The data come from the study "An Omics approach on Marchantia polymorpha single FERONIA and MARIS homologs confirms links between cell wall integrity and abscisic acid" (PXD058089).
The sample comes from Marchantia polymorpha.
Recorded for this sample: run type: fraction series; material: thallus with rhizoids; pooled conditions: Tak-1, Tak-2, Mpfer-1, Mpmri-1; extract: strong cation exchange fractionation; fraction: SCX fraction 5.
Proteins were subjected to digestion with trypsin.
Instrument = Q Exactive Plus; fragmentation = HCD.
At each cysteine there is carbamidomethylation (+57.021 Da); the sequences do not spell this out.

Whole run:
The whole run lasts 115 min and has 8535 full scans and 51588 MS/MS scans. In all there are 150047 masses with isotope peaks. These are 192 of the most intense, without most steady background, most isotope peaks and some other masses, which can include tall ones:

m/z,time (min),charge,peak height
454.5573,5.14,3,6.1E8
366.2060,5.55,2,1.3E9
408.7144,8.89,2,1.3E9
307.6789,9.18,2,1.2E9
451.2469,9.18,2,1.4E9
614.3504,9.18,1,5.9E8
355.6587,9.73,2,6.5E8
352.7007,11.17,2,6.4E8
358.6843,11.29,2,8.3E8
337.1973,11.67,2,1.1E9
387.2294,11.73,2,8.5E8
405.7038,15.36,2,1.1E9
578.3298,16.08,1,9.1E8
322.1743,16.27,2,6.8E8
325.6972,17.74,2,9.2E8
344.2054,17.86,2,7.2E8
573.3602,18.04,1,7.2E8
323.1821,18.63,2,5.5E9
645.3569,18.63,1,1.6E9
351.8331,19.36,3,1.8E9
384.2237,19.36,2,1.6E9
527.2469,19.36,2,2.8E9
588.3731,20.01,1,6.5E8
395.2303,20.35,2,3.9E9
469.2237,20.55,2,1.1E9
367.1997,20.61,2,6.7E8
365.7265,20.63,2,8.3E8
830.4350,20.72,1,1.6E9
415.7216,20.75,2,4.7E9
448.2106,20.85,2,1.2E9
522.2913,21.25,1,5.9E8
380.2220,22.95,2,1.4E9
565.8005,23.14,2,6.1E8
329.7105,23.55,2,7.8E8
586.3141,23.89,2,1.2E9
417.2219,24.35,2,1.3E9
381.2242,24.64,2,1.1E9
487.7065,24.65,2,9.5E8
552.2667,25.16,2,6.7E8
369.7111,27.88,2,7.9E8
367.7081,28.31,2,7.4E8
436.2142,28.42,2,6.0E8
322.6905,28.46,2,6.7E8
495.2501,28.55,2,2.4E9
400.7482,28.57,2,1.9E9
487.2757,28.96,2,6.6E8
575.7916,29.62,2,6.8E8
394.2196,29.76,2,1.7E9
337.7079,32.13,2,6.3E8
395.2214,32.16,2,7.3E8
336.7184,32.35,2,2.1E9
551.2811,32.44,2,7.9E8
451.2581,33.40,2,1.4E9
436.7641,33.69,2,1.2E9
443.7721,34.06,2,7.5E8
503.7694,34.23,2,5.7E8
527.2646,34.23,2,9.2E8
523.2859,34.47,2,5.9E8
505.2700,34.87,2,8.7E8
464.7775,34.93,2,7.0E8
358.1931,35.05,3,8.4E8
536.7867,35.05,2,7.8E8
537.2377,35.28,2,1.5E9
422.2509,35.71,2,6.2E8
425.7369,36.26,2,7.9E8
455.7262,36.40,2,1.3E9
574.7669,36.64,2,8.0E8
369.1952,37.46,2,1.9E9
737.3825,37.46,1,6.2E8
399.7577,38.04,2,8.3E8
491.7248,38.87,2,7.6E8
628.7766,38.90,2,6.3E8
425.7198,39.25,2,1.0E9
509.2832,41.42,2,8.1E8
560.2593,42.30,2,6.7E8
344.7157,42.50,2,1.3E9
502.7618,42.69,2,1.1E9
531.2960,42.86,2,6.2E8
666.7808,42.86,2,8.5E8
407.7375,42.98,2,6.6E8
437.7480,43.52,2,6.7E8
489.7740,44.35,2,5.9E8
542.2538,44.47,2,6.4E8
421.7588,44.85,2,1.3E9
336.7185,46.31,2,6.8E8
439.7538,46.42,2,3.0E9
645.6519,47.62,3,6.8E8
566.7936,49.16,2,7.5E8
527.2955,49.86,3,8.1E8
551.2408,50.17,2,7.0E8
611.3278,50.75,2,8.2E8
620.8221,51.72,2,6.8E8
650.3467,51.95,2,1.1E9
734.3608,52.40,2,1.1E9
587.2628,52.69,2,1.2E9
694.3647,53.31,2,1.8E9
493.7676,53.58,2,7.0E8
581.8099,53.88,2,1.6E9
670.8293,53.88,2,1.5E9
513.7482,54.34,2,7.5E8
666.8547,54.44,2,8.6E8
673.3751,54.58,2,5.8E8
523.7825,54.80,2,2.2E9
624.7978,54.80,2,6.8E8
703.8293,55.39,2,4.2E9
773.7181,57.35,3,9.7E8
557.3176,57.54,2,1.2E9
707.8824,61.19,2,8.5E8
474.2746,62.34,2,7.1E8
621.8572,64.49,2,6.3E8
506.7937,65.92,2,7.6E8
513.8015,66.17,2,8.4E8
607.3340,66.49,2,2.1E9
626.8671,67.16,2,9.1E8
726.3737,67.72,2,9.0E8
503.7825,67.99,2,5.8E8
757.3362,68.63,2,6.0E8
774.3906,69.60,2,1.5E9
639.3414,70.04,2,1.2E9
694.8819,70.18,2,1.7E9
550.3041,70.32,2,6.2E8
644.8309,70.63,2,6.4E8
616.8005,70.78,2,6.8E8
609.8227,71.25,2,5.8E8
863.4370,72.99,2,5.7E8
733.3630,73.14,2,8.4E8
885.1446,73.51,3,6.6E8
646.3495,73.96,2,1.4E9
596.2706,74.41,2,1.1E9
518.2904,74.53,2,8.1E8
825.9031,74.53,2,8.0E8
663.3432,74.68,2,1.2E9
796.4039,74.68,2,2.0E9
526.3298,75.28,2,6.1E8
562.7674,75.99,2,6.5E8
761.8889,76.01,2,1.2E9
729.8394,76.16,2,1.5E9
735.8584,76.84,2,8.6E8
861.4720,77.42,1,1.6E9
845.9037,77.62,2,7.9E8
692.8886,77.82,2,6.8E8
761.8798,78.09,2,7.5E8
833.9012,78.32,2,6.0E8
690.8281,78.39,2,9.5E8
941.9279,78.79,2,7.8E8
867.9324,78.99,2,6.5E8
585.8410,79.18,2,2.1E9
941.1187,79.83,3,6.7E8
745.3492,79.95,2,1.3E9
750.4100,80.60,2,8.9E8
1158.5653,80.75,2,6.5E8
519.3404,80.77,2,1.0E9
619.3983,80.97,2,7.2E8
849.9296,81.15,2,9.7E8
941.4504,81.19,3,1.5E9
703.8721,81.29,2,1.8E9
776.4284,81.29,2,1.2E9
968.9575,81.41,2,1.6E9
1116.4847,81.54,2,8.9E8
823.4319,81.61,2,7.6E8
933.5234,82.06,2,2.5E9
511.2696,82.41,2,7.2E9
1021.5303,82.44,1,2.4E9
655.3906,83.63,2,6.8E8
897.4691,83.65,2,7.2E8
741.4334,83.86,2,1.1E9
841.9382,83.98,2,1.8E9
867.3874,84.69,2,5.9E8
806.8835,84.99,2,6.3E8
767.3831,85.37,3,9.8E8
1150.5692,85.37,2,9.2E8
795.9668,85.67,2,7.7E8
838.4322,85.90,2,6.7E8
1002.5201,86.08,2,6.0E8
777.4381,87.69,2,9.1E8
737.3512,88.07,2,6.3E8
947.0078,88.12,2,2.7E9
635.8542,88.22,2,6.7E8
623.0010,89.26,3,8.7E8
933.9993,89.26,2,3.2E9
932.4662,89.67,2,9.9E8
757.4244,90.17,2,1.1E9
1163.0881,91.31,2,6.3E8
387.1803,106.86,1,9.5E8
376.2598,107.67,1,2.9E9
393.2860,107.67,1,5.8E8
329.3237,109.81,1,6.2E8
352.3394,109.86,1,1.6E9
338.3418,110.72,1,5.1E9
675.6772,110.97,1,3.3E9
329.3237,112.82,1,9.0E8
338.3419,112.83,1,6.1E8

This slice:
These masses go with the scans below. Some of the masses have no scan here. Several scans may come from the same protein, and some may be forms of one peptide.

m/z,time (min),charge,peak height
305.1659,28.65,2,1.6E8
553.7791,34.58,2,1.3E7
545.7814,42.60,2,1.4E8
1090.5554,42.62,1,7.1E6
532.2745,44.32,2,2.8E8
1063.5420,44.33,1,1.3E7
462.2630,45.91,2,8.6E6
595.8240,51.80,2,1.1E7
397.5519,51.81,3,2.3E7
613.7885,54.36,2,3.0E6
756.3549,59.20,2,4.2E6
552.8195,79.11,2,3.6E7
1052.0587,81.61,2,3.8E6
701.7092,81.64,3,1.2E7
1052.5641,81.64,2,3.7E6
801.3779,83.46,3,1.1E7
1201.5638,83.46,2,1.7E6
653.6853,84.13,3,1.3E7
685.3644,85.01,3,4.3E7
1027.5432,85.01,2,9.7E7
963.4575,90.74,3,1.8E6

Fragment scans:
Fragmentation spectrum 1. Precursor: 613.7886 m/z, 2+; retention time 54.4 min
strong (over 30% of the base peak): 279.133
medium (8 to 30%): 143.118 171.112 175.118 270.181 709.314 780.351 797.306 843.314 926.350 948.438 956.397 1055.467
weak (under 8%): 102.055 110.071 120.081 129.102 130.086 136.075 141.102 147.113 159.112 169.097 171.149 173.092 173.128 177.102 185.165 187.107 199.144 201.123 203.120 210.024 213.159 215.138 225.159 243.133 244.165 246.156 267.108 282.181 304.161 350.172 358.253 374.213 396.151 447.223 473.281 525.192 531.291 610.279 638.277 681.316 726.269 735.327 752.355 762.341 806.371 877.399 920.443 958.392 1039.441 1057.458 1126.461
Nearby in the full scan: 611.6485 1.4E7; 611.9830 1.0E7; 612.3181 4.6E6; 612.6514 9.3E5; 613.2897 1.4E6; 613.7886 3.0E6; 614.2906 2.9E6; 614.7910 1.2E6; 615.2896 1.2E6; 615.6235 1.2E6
Call: HEEELAAPAPY [secure]
From: Biotin carboxylase (AXG93_669s1170, A0A176W9Z8)
Interpreted peaks: [(102.055, "imm. E"), (110.071, "imm. H"), (136.075, "imm. Y"), (141.102, "internal-AP-28"), (169.097, "internal-AP"), (215.138, "internal-EL-28"), (243.133, "internal-EL"), (267.108, "b2"), (279.133, "y2"), (350.172, "y3"), (396.151, "b3"), (447.223, "y4"), (525.192, "b4"), (610.279, "a5"), (638.277, "b5"), (681.316, "a6"), (709.314, "b6"), (752.355, "a7"), (762.341, "b7-18"), (780.351, "b7"), (877.399, "b8"), (920.443, "a9"), (948.438, "b9")]

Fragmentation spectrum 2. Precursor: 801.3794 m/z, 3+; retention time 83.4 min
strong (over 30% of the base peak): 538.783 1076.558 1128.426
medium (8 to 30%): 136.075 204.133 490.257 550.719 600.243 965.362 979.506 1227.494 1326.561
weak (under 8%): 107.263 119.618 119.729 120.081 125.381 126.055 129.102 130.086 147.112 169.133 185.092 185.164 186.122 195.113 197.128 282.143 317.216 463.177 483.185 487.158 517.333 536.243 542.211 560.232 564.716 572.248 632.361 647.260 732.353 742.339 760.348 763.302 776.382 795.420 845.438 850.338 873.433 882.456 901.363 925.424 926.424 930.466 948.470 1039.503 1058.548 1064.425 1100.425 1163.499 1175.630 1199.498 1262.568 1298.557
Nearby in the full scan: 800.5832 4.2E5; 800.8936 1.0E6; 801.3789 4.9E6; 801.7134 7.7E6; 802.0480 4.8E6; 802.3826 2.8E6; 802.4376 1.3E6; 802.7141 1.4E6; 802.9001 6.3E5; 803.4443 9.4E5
Call: M[Oxidation]DSHIYSDYVVPPSYDSLLGK [secure]
From: Biotin carboxylase (AXG93_669s1170, A0A176W9Z8)
Interpreted peaks: [(129.102, "y1-18"), (130.086, "y1-17"), (136.075, "imm. Y"), (147.112, "y1"), (169.133, "internal-VP-28"), (185.092, "internal-PS"), (186.122, "y2-18"), (195.113, "internal-PP"), (197.128, "internal-VP"), (204.133, "y2"), (282.143, "internal-PPS"), (317.216, "y3"), (463.177, "internal-PSYD"), (483.185, "b8^2"), (487.158, "b4"), (490.257, "y9^2"), (517.333, "y5"), (536.243, "b5-64"), (538.783, "y10^2"), (560.232, "internal-PPSYD"), (564.716, "b9^2"), (572.248, "a5"), (600.243, "b5"), (632.361, "y6"), (647.260, "internal-PPSYDS"), (763.302, "b6"), (795.420, "y7"), (850.338, "b7"), (882.456, "y8"), (901.363, "b8-64"), (965.362, "b8"), (979.506, "y9"), (1058.548, "y10-18"), (1064.425, "b9-64"), (1076.558, "y10"), (1100.425, "a9"), (1128.426, "b9"), (1163.499, "b10-64"), (1175.630, "y11"), (1199.498, "a10"), (1227.494, "b10"), (1262.568, "b11-64"), (1326.561, "b11")]

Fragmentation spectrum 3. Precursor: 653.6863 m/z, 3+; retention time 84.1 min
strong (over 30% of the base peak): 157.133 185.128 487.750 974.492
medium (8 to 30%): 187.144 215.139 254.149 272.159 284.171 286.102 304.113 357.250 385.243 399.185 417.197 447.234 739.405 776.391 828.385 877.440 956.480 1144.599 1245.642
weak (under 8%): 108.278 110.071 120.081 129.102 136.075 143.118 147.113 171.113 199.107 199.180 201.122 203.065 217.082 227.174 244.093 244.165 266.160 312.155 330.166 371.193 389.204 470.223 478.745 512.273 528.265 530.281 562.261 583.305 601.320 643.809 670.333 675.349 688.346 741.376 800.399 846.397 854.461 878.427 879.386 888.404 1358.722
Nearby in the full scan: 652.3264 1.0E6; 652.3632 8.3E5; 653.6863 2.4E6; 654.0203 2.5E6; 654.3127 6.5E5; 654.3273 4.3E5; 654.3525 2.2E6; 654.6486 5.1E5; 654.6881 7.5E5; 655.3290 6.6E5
Call: ALSDTIITGIPTTLDYHK [secure]
From: Biotin carboxylase (AXG93_669s1170, A0A176W9Z8)
Interpreted peaks: [(110.071, "imm. H"), (129.102, "y1-18"), (136.075, "imm. Y"), (143.118, "internal-GI-28"), (147.113, "y1"), (157.133, "a2"), (171.113, "internal-GI"), (185.128, "b2"), (187.144, "internal-TI-28"), (199.107, "internal-PT"), (199.180, "internal-II-28"), (201.122, "internal-LS"), (203.065, "internal-SD"), (215.139, "internal-TI"), (217.082, "internal-DT"), (227.174, "internal-II"), (244.165, "a3"), (254.149, "b3-18"), (266.160, "y2-18"), (272.159, "b3"), (284.171, "y2"), (286.102, "internal-SDT-18"), (304.113, "internal-SDT"), (312.155, "internal-DTI-18"), (330.166, "internal-DTI"), (385.243, "internal-IITG"), (417.197, "internal-LSDT"), (447.234, "y3"), (470.223, "b5-18"), (478.745, "y8-18^2"), (487.750, "y8^2"), (528.265, "internal-PTTLD"), (562.261, "y4"), (583.305, "b6-18"), (601.320, "b6"), (675.349, "y5"), (776.391, "y6"), (854.461, "b9-18"), (877.440, "y7"), (956.480, "y8-18"), (974.492, "y8"), (1144.599, "y10"), (1245.642, "y11"), (1358.722, "y12")]

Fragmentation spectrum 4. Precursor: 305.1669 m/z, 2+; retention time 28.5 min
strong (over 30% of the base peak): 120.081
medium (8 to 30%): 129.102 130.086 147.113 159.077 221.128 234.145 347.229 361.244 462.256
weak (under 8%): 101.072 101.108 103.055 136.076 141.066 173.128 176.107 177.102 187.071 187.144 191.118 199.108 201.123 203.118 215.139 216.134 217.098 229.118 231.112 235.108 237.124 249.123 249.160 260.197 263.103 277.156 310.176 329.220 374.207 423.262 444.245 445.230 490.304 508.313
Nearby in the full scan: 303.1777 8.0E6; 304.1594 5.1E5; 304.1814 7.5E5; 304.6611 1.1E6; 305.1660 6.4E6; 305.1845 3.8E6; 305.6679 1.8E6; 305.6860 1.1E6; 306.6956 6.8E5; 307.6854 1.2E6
Call: not identified

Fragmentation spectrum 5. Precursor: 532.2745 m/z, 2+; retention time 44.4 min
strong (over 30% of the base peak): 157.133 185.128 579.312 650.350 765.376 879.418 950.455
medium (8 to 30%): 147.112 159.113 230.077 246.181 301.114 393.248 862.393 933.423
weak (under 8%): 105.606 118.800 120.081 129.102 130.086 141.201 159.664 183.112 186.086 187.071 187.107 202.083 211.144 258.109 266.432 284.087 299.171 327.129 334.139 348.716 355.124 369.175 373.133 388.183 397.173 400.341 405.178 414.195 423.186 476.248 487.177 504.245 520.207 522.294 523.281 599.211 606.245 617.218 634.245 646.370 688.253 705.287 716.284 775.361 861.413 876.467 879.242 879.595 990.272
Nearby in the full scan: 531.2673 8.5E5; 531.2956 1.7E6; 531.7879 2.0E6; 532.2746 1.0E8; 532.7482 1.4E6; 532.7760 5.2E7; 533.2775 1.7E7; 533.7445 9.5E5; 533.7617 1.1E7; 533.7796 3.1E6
Call: LANDAGEFVK [secure]
From: Biotin carboxylase (AXG93_669s1170, A0A176W9Z8)
Interpreted peaks: [(120.081, "imm. F"), (129.102, "y1-18"), (130.086, "y1-17"), (147.112, "y1"), (157.133, "a2"), (185.128, "b2"), (186.086, "internal-AN"), (187.071, "internal-DA"), (202.083, "internal-ND-28"), (230.077, "internal-ND"), (246.181, "y2"), (258.109, "internal-AGE"), (299.171, "b3"), (301.114, "internal-AND"), (334.139, "internal-GEF"), (373.133, "internal-DAGE"), (393.248, "y3"), (397.173, "b4-17"), (405.178, "internal-AGEF"), (414.195, "b4"), (522.294, "y4"), (579.312, "y5"), (650.350, "y6"), (765.376, "y7"), (861.413, "y8-18"), (862.393, "y8-17"), (879.418, "y8"), (933.423, "y9-17"), (950.455, "y9")]

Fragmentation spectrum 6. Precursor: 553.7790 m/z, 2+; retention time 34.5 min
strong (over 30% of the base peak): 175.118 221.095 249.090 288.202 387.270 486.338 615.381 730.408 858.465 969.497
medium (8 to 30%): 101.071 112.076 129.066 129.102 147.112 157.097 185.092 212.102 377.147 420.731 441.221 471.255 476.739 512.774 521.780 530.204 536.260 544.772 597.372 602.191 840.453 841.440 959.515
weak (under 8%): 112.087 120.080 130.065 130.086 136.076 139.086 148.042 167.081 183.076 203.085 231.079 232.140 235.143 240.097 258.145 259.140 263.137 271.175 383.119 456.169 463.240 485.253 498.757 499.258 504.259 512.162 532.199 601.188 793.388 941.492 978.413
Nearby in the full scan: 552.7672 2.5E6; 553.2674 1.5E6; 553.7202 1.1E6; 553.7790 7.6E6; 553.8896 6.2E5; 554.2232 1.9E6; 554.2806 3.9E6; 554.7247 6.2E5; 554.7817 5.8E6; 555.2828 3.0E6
Call: M[Oxidation]TQDEVVIR [secure]
From: Biotin carboxylase (AXG93_669s1170, A0A176W9Z8)
Interpreted peaks: [(101.071, "imm. Q"), (112.087, "imm. R-17"), (175.118, "y1"), (185.092, "b2-64"), (221.095, "a2"), (231.079, "b2-18"), (249.090, "b2"), (271.175, "y2-17"), (288.202, "y2"), (377.147, "b3"), (387.270, "y3"), (420.731, "y7-18^2"), (471.255, "y8-18^2"), (486.338, "y4"), (521.780, "p-64^2"), (544.772, "p-18^2"), (597.372, "y5-18"), (615.381, "y5"), (730.408, "y6"), (840.453, "y7-18"), (841.440, "y7-17"), (858.465, "y7"), (959.515, "y8")]

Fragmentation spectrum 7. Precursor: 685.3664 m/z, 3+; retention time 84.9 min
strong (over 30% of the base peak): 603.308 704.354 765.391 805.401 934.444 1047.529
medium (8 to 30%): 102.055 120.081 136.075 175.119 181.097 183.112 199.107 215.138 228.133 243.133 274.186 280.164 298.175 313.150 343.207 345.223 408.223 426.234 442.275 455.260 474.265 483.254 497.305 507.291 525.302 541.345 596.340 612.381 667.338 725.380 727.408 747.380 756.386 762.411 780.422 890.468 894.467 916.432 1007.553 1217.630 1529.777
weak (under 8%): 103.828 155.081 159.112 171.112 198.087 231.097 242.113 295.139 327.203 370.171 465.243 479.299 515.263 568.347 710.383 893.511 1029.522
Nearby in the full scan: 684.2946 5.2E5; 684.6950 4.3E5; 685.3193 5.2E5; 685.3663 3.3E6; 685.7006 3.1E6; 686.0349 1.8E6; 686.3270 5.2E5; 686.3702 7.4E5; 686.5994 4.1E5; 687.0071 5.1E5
Call: AGVPTVPGSAGLIETTEEAVR [secure]
From: Biotin carboxylase (AXG93_669s1170, A0A176W9Z8)
Interpreted peaks: [(102.055, "imm. E"), (155.081, "internal-PG"), (171.112, "internal-GL"), (175.119, "y1"), (181.097, "internal-PT-18"), (199.107, "internal-PT"), (215.138, "internal-IE-28"), (228.133, "b3"), (231.097, "internal-ET"), (242.113, "internal-PGS"), (243.133, "internal-IE"), (274.186, "y2"), (280.164, "internal-VPT-18"), (298.175, "internal-VPT"), (313.150, "internal-PGSA"), (345.223, "y3"), (370.171, "internal-PGSAG"), (408.223, "b5-18"), (426.234, "b5"), (474.265, "y4"), (483.254, "internal-PGSAGL"), (497.305, "a6"), (507.291, "b6-18"), (515.263, "y9-18^2"), (525.302, "b6"), (603.308, "y5"), (704.354, "y6"), (756.386, "y15-18^2"), (765.391, "y15^2"), (805.401, "y7"), (894.467, "b11"), (916.432, "y8-18"), (934.444, "y8"), (1007.553, "b12"), (1029.522, "y9-18"), (1047.529, "y9"), (1217.630, "y11"), (1529.777, "y15")]

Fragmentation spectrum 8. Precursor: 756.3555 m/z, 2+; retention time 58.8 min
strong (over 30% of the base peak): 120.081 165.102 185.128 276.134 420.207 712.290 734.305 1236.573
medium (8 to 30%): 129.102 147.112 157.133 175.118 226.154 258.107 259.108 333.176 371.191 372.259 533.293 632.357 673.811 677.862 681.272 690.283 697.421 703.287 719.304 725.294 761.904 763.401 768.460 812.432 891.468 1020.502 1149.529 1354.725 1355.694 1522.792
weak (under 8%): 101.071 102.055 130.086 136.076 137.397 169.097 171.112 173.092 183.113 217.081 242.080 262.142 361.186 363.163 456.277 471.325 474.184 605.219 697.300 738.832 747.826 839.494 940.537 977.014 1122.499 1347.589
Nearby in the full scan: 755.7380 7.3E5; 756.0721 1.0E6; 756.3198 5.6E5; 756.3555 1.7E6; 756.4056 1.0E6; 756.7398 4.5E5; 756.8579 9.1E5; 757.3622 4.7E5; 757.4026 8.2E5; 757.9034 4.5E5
Call: FQSEEQMVISADK [secure]
From: Uncharacterized protein (Mp_3g14860, A0AAF6B0W9)
Interpreted peaks: [(101.071, "imm. Q"), (102.055, "imm. E"), (120.081, "imm. F"), (129.102, "y1-18"), (130.086, "y1-17"), (147.112, "y1"), (217.081, "internal-SE"), (258.107, "internal-EQ"), (259.108, "b2-17"), (262.142, "y2"), (276.134, "b2"), (333.176, "y3"), (363.163, "b3"), (420.207, "y4"), (474.184, "internal-QSEE"), (533.293, "y5"), (632.357, "y6"), (673.811, "y12-18^2"), (763.401, "y7"), (891.468, "y8"), (1020.502, "y9"), (1149.529, "y10"), (1236.573, "y11"), (1347.589, "b12-18")]

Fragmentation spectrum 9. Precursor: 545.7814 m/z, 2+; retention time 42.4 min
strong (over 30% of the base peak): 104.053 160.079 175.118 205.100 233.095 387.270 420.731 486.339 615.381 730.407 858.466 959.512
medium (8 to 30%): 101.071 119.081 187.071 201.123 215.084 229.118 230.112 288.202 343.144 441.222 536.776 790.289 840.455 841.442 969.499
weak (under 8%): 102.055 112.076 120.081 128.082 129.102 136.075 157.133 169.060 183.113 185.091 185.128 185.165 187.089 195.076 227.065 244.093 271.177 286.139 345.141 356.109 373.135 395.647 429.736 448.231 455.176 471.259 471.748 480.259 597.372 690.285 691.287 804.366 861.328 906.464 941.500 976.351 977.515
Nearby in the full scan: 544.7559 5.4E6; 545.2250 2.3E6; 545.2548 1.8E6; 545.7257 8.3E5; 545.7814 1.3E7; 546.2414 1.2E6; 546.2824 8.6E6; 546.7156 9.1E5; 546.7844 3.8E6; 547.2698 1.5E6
Relative to scan 6, the neutral mass is about 16.00 Da lighter. Recurring here: that scan's y1, y2, y3, y4, y5, y6, y7 and y8. Shifted by that mass: that scan's b2 to 233.095.
Call: MTQDEVVIR [secure]
From: Biotin carboxylase (AXG93_669s1170, A0A176W9Z8)
Interpreted peaks: [(101.071, "imm. Q"), (102.055, "imm. E"), (104.053, "imm. M"), (175.118, "y1"), (201.123, "internal-EV-28"), (205.100, "a2"), (215.084, "b2-18"), (229.118, "internal-EV"), (230.112, "internal-TQ"), (233.095, "b2"), (244.093, "internal-QD"), (271.177, "y2-17"), (288.202, "y2"), (343.144, "b3-18"), (345.141, "internal-TQD"), (373.135, "internal-QDE"), (387.270, "y3"), (420.731, "y7-18^2"), (429.736, "y7^2"), (471.259, "y8-18^2"), (471.748, "y8-17^2"), (480.259, "y8^2"), (486.339, "y4"), (536.776, "p-18^2"), (597.372, "y5-18"), (615.381, "y5"), (730.407, "y6"), (840.455, "y7-18"), (841.442, "y7-17"), (858.466, "y7"), (941.500, "y8-18"), (959.512, "y8")]

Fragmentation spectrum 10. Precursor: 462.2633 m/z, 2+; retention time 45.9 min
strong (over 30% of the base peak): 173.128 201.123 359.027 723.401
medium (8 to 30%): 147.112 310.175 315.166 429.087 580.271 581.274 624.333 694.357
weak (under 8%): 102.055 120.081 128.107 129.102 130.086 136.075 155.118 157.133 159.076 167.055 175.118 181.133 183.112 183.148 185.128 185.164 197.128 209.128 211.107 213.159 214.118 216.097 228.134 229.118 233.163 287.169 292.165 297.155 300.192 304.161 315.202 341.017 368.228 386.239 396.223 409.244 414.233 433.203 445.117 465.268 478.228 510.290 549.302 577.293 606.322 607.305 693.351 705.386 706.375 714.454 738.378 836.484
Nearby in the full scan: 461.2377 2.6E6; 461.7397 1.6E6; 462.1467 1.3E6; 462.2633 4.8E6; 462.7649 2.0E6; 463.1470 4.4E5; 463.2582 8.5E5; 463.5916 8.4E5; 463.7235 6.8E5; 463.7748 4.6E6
Call: SLVNTVYK [secure]
From: Uncharacterized protein (Mp_3g14860, A0AAF6B0W9)
Interpreted peaks: [(129.102, "y1-18"), (130.086, "y1-17"), (136.075, "imm. Y"), (147.112, "y1"), (173.128, "a2"), (183.112, "b2-18"), (185.164, "internal-LV-28"), (201.123, "b2"), (213.159, "internal-LV"), (214.118, "internal-VN"), (216.097, "internal-NT"), (292.165, "y2-18"), (297.155, "internal-VNT-18"), (300.192, "b3"), (304.161, "y5-17^2"), (310.175, "y2"), (315.166, "internal-VNT"), (386.239, "a4"), (396.223, "b4-18"), (409.244, "y3"), (414.233, "b4"), (478.228, "internal-NTVY"), (510.290, "y4"), (606.322, "y5-18"), (607.305, "y5-17"), (624.333, "y5"), (705.386, "y6-18"), (706.375, "y6-17"), (723.401, "y6"), (836.484, "y7")]

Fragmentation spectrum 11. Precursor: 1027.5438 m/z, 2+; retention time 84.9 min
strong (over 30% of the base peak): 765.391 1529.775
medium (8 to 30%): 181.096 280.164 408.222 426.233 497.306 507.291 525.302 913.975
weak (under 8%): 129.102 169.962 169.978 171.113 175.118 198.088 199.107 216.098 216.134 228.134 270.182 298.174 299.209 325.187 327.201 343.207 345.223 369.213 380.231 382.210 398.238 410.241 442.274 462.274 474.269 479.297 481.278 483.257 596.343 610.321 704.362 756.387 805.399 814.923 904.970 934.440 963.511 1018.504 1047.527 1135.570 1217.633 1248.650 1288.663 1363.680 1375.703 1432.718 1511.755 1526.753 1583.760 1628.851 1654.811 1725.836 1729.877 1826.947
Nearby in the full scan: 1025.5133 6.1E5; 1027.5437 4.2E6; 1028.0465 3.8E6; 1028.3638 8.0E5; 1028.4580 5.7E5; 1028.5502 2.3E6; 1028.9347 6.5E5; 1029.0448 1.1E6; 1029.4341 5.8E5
The same neutral mass as scan 7, at another charge and at about the same time. Recurring here: scan 7's y4, y6, y7, y8, y9, y11, y15 and y15^2.
Call: AGVPTVPGSAGLIETTEEAVR [secure]
From: Biotin carboxylase (AXG93_669s1170, A0A176W9Z8)
Interpreted peaks: [(171.113, "internal-GL"), (175.118, "y1"), (181.096, "internal-PT-18"), (198.088, "internal-GSA-18"), (199.107, "internal-PT"), (216.098, "internal-GSA"), (228.134, "b3"), (280.164, "internal-VPT-18"), (298.174, "internal-VPT"), (325.187, "b4"), (345.223, "y3"), (398.238, "a5"), (408.222, "b5-18"), (426.233, "b5"), (474.269, "y4"), (483.257, "internal-PGSAGL"), (497.306, "a6"), (507.291, "b6-18"), (525.302, "b6"), (704.362, "y6"), (756.387, "y15-18^2"), (765.391, "y15^2"), (805.399, "y7"), (814.923, "y16^2"), (904.970, "y18-18^2"), (913.975, "y18^2"), (934.440, "y8"), (963.511, "y19^2"), (1047.527, "y9"), (1217.633, "y11"), (1288.663, "y12"), (1375.703, "y13"), (1432.718, "y14"), (1511.755, "y15-18"), (1529.775, "y15"), (1628.851, "y16"), (1729.877, "y17"), (1826.947, "y18")]

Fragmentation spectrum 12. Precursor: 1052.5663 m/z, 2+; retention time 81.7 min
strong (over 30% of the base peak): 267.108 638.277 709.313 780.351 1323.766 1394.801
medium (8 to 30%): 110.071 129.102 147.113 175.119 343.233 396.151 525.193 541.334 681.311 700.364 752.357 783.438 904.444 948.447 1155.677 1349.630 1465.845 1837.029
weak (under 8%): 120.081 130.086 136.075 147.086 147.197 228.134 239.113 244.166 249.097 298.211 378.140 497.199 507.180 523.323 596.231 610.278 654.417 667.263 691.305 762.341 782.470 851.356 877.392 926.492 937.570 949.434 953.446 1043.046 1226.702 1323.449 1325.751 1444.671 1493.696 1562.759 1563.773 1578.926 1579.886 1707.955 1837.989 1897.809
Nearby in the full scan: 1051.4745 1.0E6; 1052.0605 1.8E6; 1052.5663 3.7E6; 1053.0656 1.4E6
Call: HEEELAAPAPYIQLPTPVK picked at isotope +1 [secure]
From: Biotin carboxylase (AXG93_669s1170, A0A176W9Z8)
Interpreted peaks: [(110.071, "imm. H"), (129.102, "y1-18"), (130.086, "y1-17"), (136.075, "imm. Y"), (147.113, "y1"), (239.113, "a2"), (249.097, "b2-18"), (267.108, "b2"), (343.233, "y3"), (378.140, "b3-18"), (396.151, "b3"), (497.199, "a4"), (507.180, "b4-18"), (523.323, "y5-18"), (525.193, "b4"), (541.334, "y5"), (610.278, "a5"), (638.277, "b5"), (654.417, "y6"), (691.305, "b6-18"), (709.313, "b6"), (752.357, "a7"), (762.341, "b7-18"), (780.351, "b7"), (782.470, "y7"), (877.392, "b8"), (948.447, "b9"), (1043.046, "p-18^2"), (1155.677, "y10"), (1226.702, "y11"), (1323.766, "y12"), (1394.801, "y13"), (1465.845, "y14"), (1578.926, "y15"), (1707.955, "y16"), (1837.029, "y17")]

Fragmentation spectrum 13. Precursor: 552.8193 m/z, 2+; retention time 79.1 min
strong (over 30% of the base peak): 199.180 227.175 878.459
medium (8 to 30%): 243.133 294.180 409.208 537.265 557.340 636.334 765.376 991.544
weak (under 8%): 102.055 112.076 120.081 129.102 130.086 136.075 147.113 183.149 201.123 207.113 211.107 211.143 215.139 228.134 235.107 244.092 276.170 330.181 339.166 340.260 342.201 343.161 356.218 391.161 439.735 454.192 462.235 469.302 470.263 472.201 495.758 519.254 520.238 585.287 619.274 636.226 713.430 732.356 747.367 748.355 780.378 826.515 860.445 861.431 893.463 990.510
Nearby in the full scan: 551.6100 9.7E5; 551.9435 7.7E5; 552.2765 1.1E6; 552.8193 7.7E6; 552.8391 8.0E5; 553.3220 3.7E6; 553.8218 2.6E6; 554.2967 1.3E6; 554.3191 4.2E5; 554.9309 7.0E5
Call: LILEVQDFK [secure]
From: Biotin carboxylase (AXG93_669s1170, A0A176W9Z8)
Interpreted peaks: [(102.055, "imm. E"), (120.081, "imm. F"), (129.102, "y1-18"), (130.086, "y1-17"), (147.113, "y1"), (199.180, "a2"), (215.139, "internal-LE-28"), (227.175, "b2"), (228.134, "internal-VQ"), (243.133, "internal-LE"), (244.092, "internal-QD"), (276.170, "y2-18"), (294.180, "y2"), (340.260, "b3"), (342.201, "internal-LEV"), (343.161, "internal-VQD"), (356.218, "internal-ILE"), (391.161, "internal-QDF"), (409.208, "y3"), (439.735, "y7^2"), (469.302, "b4"), (470.263, "internal-LEVQ"), (472.201, "internal-EVQD"), (519.254, "y4-18"), (520.238, "y4-17"), (537.265, "y4"), (636.334, "y5"), (747.367, "y6-18"), (748.355, "y6-17"), (765.376, "y6"), (860.445, "y7-18"), (861.431, "y7-17"), (878.459, "y7"), (991.544, "y8")]

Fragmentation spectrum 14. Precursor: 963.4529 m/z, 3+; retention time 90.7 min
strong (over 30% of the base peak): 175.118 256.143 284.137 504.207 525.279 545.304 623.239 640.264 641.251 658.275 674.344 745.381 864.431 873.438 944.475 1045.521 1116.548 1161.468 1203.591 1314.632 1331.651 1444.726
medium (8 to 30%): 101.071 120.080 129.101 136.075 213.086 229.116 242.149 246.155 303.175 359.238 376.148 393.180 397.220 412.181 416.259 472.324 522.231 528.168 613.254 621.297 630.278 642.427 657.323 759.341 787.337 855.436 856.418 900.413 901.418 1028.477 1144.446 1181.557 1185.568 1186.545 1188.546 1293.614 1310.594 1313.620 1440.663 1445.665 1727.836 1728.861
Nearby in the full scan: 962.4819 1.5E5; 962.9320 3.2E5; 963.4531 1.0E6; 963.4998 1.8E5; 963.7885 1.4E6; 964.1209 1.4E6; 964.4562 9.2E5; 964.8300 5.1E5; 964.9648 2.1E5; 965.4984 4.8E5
Call: GGDNSGGIPDYQPWIQSATAQAEELQR [secure]
From: Uncharacterized protein (Mp_3g14860, A0AAF6B0W9)
Interpreted peaks: [(101.071, "imm. Q"), (136.075, "imm. Y"), (175.118, "y1"), (213.086, "internal-PD"), (242.149, "internal-IQ"), (256.143, "internal-PW-28"), (284.137, "internal-PW"), (303.175, "y2"), (376.148, "internal-PDY"), (397.220, "internal-PWI"), (416.259, "y3"), (504.207, "internal-PDYQ"), (525.279, "internal-QPWI"), (528.168, "b7-17"), (545.304, "y4"), (630.278, "a8"), (640.264, "b8-18"), (641.251, "b8-17"), (657.323, "y5-17"), (658.275, "b8"), (674.344, "y5"), (745.381, "y6"), (787.337, "internal-PDYQPW"), (855.436, "y7-18"), (856.418, "y7-17"), (864.431, "y15^2"), (873.438, "y7"), (944.475, "y8"), (1045.521, "y9"), (1116.548, "y10"), (1144.446, "b12-17"), (1161.468, "b12"), (1185.568, "y11-18"), (1203.591, "y11"), (1313.620, "y12-18"), (1314.632, "y12-17"), (1331.651, "y12"), (1444.726, "y13")]

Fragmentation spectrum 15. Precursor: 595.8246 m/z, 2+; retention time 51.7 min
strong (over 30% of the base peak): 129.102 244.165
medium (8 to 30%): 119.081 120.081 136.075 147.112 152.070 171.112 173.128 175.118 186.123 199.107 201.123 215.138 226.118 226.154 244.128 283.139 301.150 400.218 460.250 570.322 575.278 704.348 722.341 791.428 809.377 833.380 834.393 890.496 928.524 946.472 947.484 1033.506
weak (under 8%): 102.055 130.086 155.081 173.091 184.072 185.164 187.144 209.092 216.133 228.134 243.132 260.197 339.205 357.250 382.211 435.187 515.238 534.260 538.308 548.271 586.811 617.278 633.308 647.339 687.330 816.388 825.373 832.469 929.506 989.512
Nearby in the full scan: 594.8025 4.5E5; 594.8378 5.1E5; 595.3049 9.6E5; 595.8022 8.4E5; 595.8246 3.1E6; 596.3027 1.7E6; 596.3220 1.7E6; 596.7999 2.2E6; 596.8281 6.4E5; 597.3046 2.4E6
Call: DGKVDTAFIPK [secure]
From: Biotin carboxylase (AXG93_669s1170, A0A176W9Z8)
Interpreted peaks: [(120.081, "imm. F"), (129.102, "y1-18"), (130.086, "y1-17"), (147.112, "y1"), (226.154, "y2-18"), (244.165, "y2"), (283.139, "b3-18"), (301.150, "b3"), (357.250, "y3"), (382.211, "b4-18"), (400.218, "b4"), (435.187, "internal-DTAF"), (538.308, "y10^2"), (586.811, "p-18^2"), (687.330, "b7"), (791.428, "y7"), (816.388, "b8-18"), (834.393, "b8"), (890.496, "y8"), (947.484, "b9")]

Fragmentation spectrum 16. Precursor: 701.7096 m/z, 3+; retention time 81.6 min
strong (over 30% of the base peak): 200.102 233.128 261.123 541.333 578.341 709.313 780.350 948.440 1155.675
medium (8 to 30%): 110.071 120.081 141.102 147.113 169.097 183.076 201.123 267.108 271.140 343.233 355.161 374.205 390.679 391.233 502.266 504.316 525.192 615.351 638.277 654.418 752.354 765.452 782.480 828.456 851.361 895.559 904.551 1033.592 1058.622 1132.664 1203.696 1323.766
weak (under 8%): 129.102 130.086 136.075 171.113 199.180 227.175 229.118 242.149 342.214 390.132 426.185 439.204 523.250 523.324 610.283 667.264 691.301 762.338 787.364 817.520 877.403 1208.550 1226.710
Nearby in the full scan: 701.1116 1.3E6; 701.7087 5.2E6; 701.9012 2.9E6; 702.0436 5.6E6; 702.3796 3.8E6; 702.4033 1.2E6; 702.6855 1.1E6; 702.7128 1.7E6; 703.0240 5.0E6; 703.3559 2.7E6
Compared with scan 1, this peptide measures about 876.54 Da heavier. Recurring here: that scan's b2, b4, b5, b6, b7, b8 and b9. Moved by the same mass: scan 1's y2 to 1155.675 (y10 here), y3 to 1226.710 (y11 here), y4 to 1323.766 (y12 here).
Call: HEEELAAPAPYIQLPTPVK [secure]
From: Biotin carboxylase (AXG93_669s1170, A0A176W9Z8)
Interpreted peaks: [(110.071, "imm. H"), (129.102, "y1-18"), (130.086, "y1-17"), (136.075, "imm. Y"), (141.102, "internal-AP-28"), (147.113, "y1"), (169.097, "internal-AP"), (233.128, "internal-PY-28"), (242.149, "internal-IQ"), (261.123, "internal-PY"), (267.108, "b2"), (343.233, "y3"), (355.161, "b6^2"), (374.205, "internal-PYI"), (390.679, "b7^2"), (439.204, "b8^2"), (502.266, "internal-PYIQ"), (523.250, "b10^2"), (523.324, "y5-18"), (525.192, "b4"), (541.333, "y5"), (578.341, "y10^2"), (610.283, "a5"), (615.351, "internal-PYIQL"), (638.277, "b5"), (654.418, "y6"), (691.301, "b6-18"), (709.313, "b6"), (752.354, "a7"), (762.338, "b7-18"), (765.452, "y7-17"), (780.350, "b7"), (782.480, "y7"), (877.403, "b8"), (895.559, "y8"), (948.440, "b9"), (1058.622, "y9"), (1155.675, "y10"), (1208.550, "b11"), (1226.710, "y11"), (1323.766, "y12")]

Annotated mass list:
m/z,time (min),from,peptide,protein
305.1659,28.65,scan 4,no label,-
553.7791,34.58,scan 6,M[Oxidation]TQDEVVIR,Biotin carboxylase (A0A176W9Z8)
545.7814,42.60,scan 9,MTQDEVVIR,Biotin carboxylase (A0A176W9Z8)
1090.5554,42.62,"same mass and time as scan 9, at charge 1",MTQDEVVIR,Biotin carboxylase (A0A176W9Z8)
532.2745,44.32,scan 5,LANDAGEFVK,Biotin carboxylase (A0A176W9Z8)
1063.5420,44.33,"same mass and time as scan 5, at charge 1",LANDAGEFVK,Biotin carboxylase (A0A176W9Z8)
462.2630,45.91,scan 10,SLVNTVYK,Uncharacterized protein (A0AAF6B0W9)
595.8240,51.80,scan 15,DGKVDTAFIPK,Biotin carboxylase (A0A176W9Z8)
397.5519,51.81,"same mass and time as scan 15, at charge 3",DGKVDTAFIPK,Biotin carboxylase (A0A176W9Z8)
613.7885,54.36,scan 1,HEEELAAPAPY,Biotin carboxylase (A0A176W9Z8)
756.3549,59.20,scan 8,FQSEEQMVISADK,Uncharacterized protein (A0AAF6B0W9)
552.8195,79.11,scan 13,LILEVQDFK,Biotin carboxylase (A0A176W9Z8)
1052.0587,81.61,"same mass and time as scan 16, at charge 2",HEEELAAPAPYIQLPTPVK,Biotin carboxylase (A0A176W9Z8)
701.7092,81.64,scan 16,HEEELAAPAPYIQLPTPVK,Biotin carboxylase (A0A176W9Z8)
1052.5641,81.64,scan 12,HEEELAAPAPYIQLPTPVK picked at isotope +1,Biotin carboxylase (A0A176W9Z8)
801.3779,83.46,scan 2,M[Oxidation]DSHIYSDYVVPPSYDSLLGK,Biotin carboxylase (A0A176W9Z8)
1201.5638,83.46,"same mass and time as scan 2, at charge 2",M[Oxidation]DSHIYSDYVVPPSYDSLLGK,Biotin carboxylase (A0A176W9Z8)
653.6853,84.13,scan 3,ALSDTIITGIPTTLDYHK,Biotin carboxylase (A0A176W9Z8)
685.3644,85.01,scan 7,AGVPTVPGSAGLIETTEEAVR,Biotin carboxylase (A0A176W9Z8)
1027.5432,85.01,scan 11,AGVPTVPGSAGLIETTEEAVR,Biotin carboxylase (A0A176W9Z8)
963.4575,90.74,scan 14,GGDNSGGIPDYQPWIQSATAQAEELQR,Uncharacterized protein (A0AAF6B0W9)

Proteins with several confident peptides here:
- Scans 1, 2, 3, 5, 6, 7, 9, 11, 12, 13, 15 and 16: 9 peptides of Biotin carboxylase (AXG93_669s1170, A0A176W9Z8). These scans cover residues 223-243, 267-276, 421-429, 466-486 and 504-560 of its 567 residues.
- Scans 8, 10 and 14: 3 peptides of Uncharacterized protein (Mp_3g14860, A0AAF6B0W9). These scans cover residues 2-28, 122-134 and 180-187 of its 243 residues.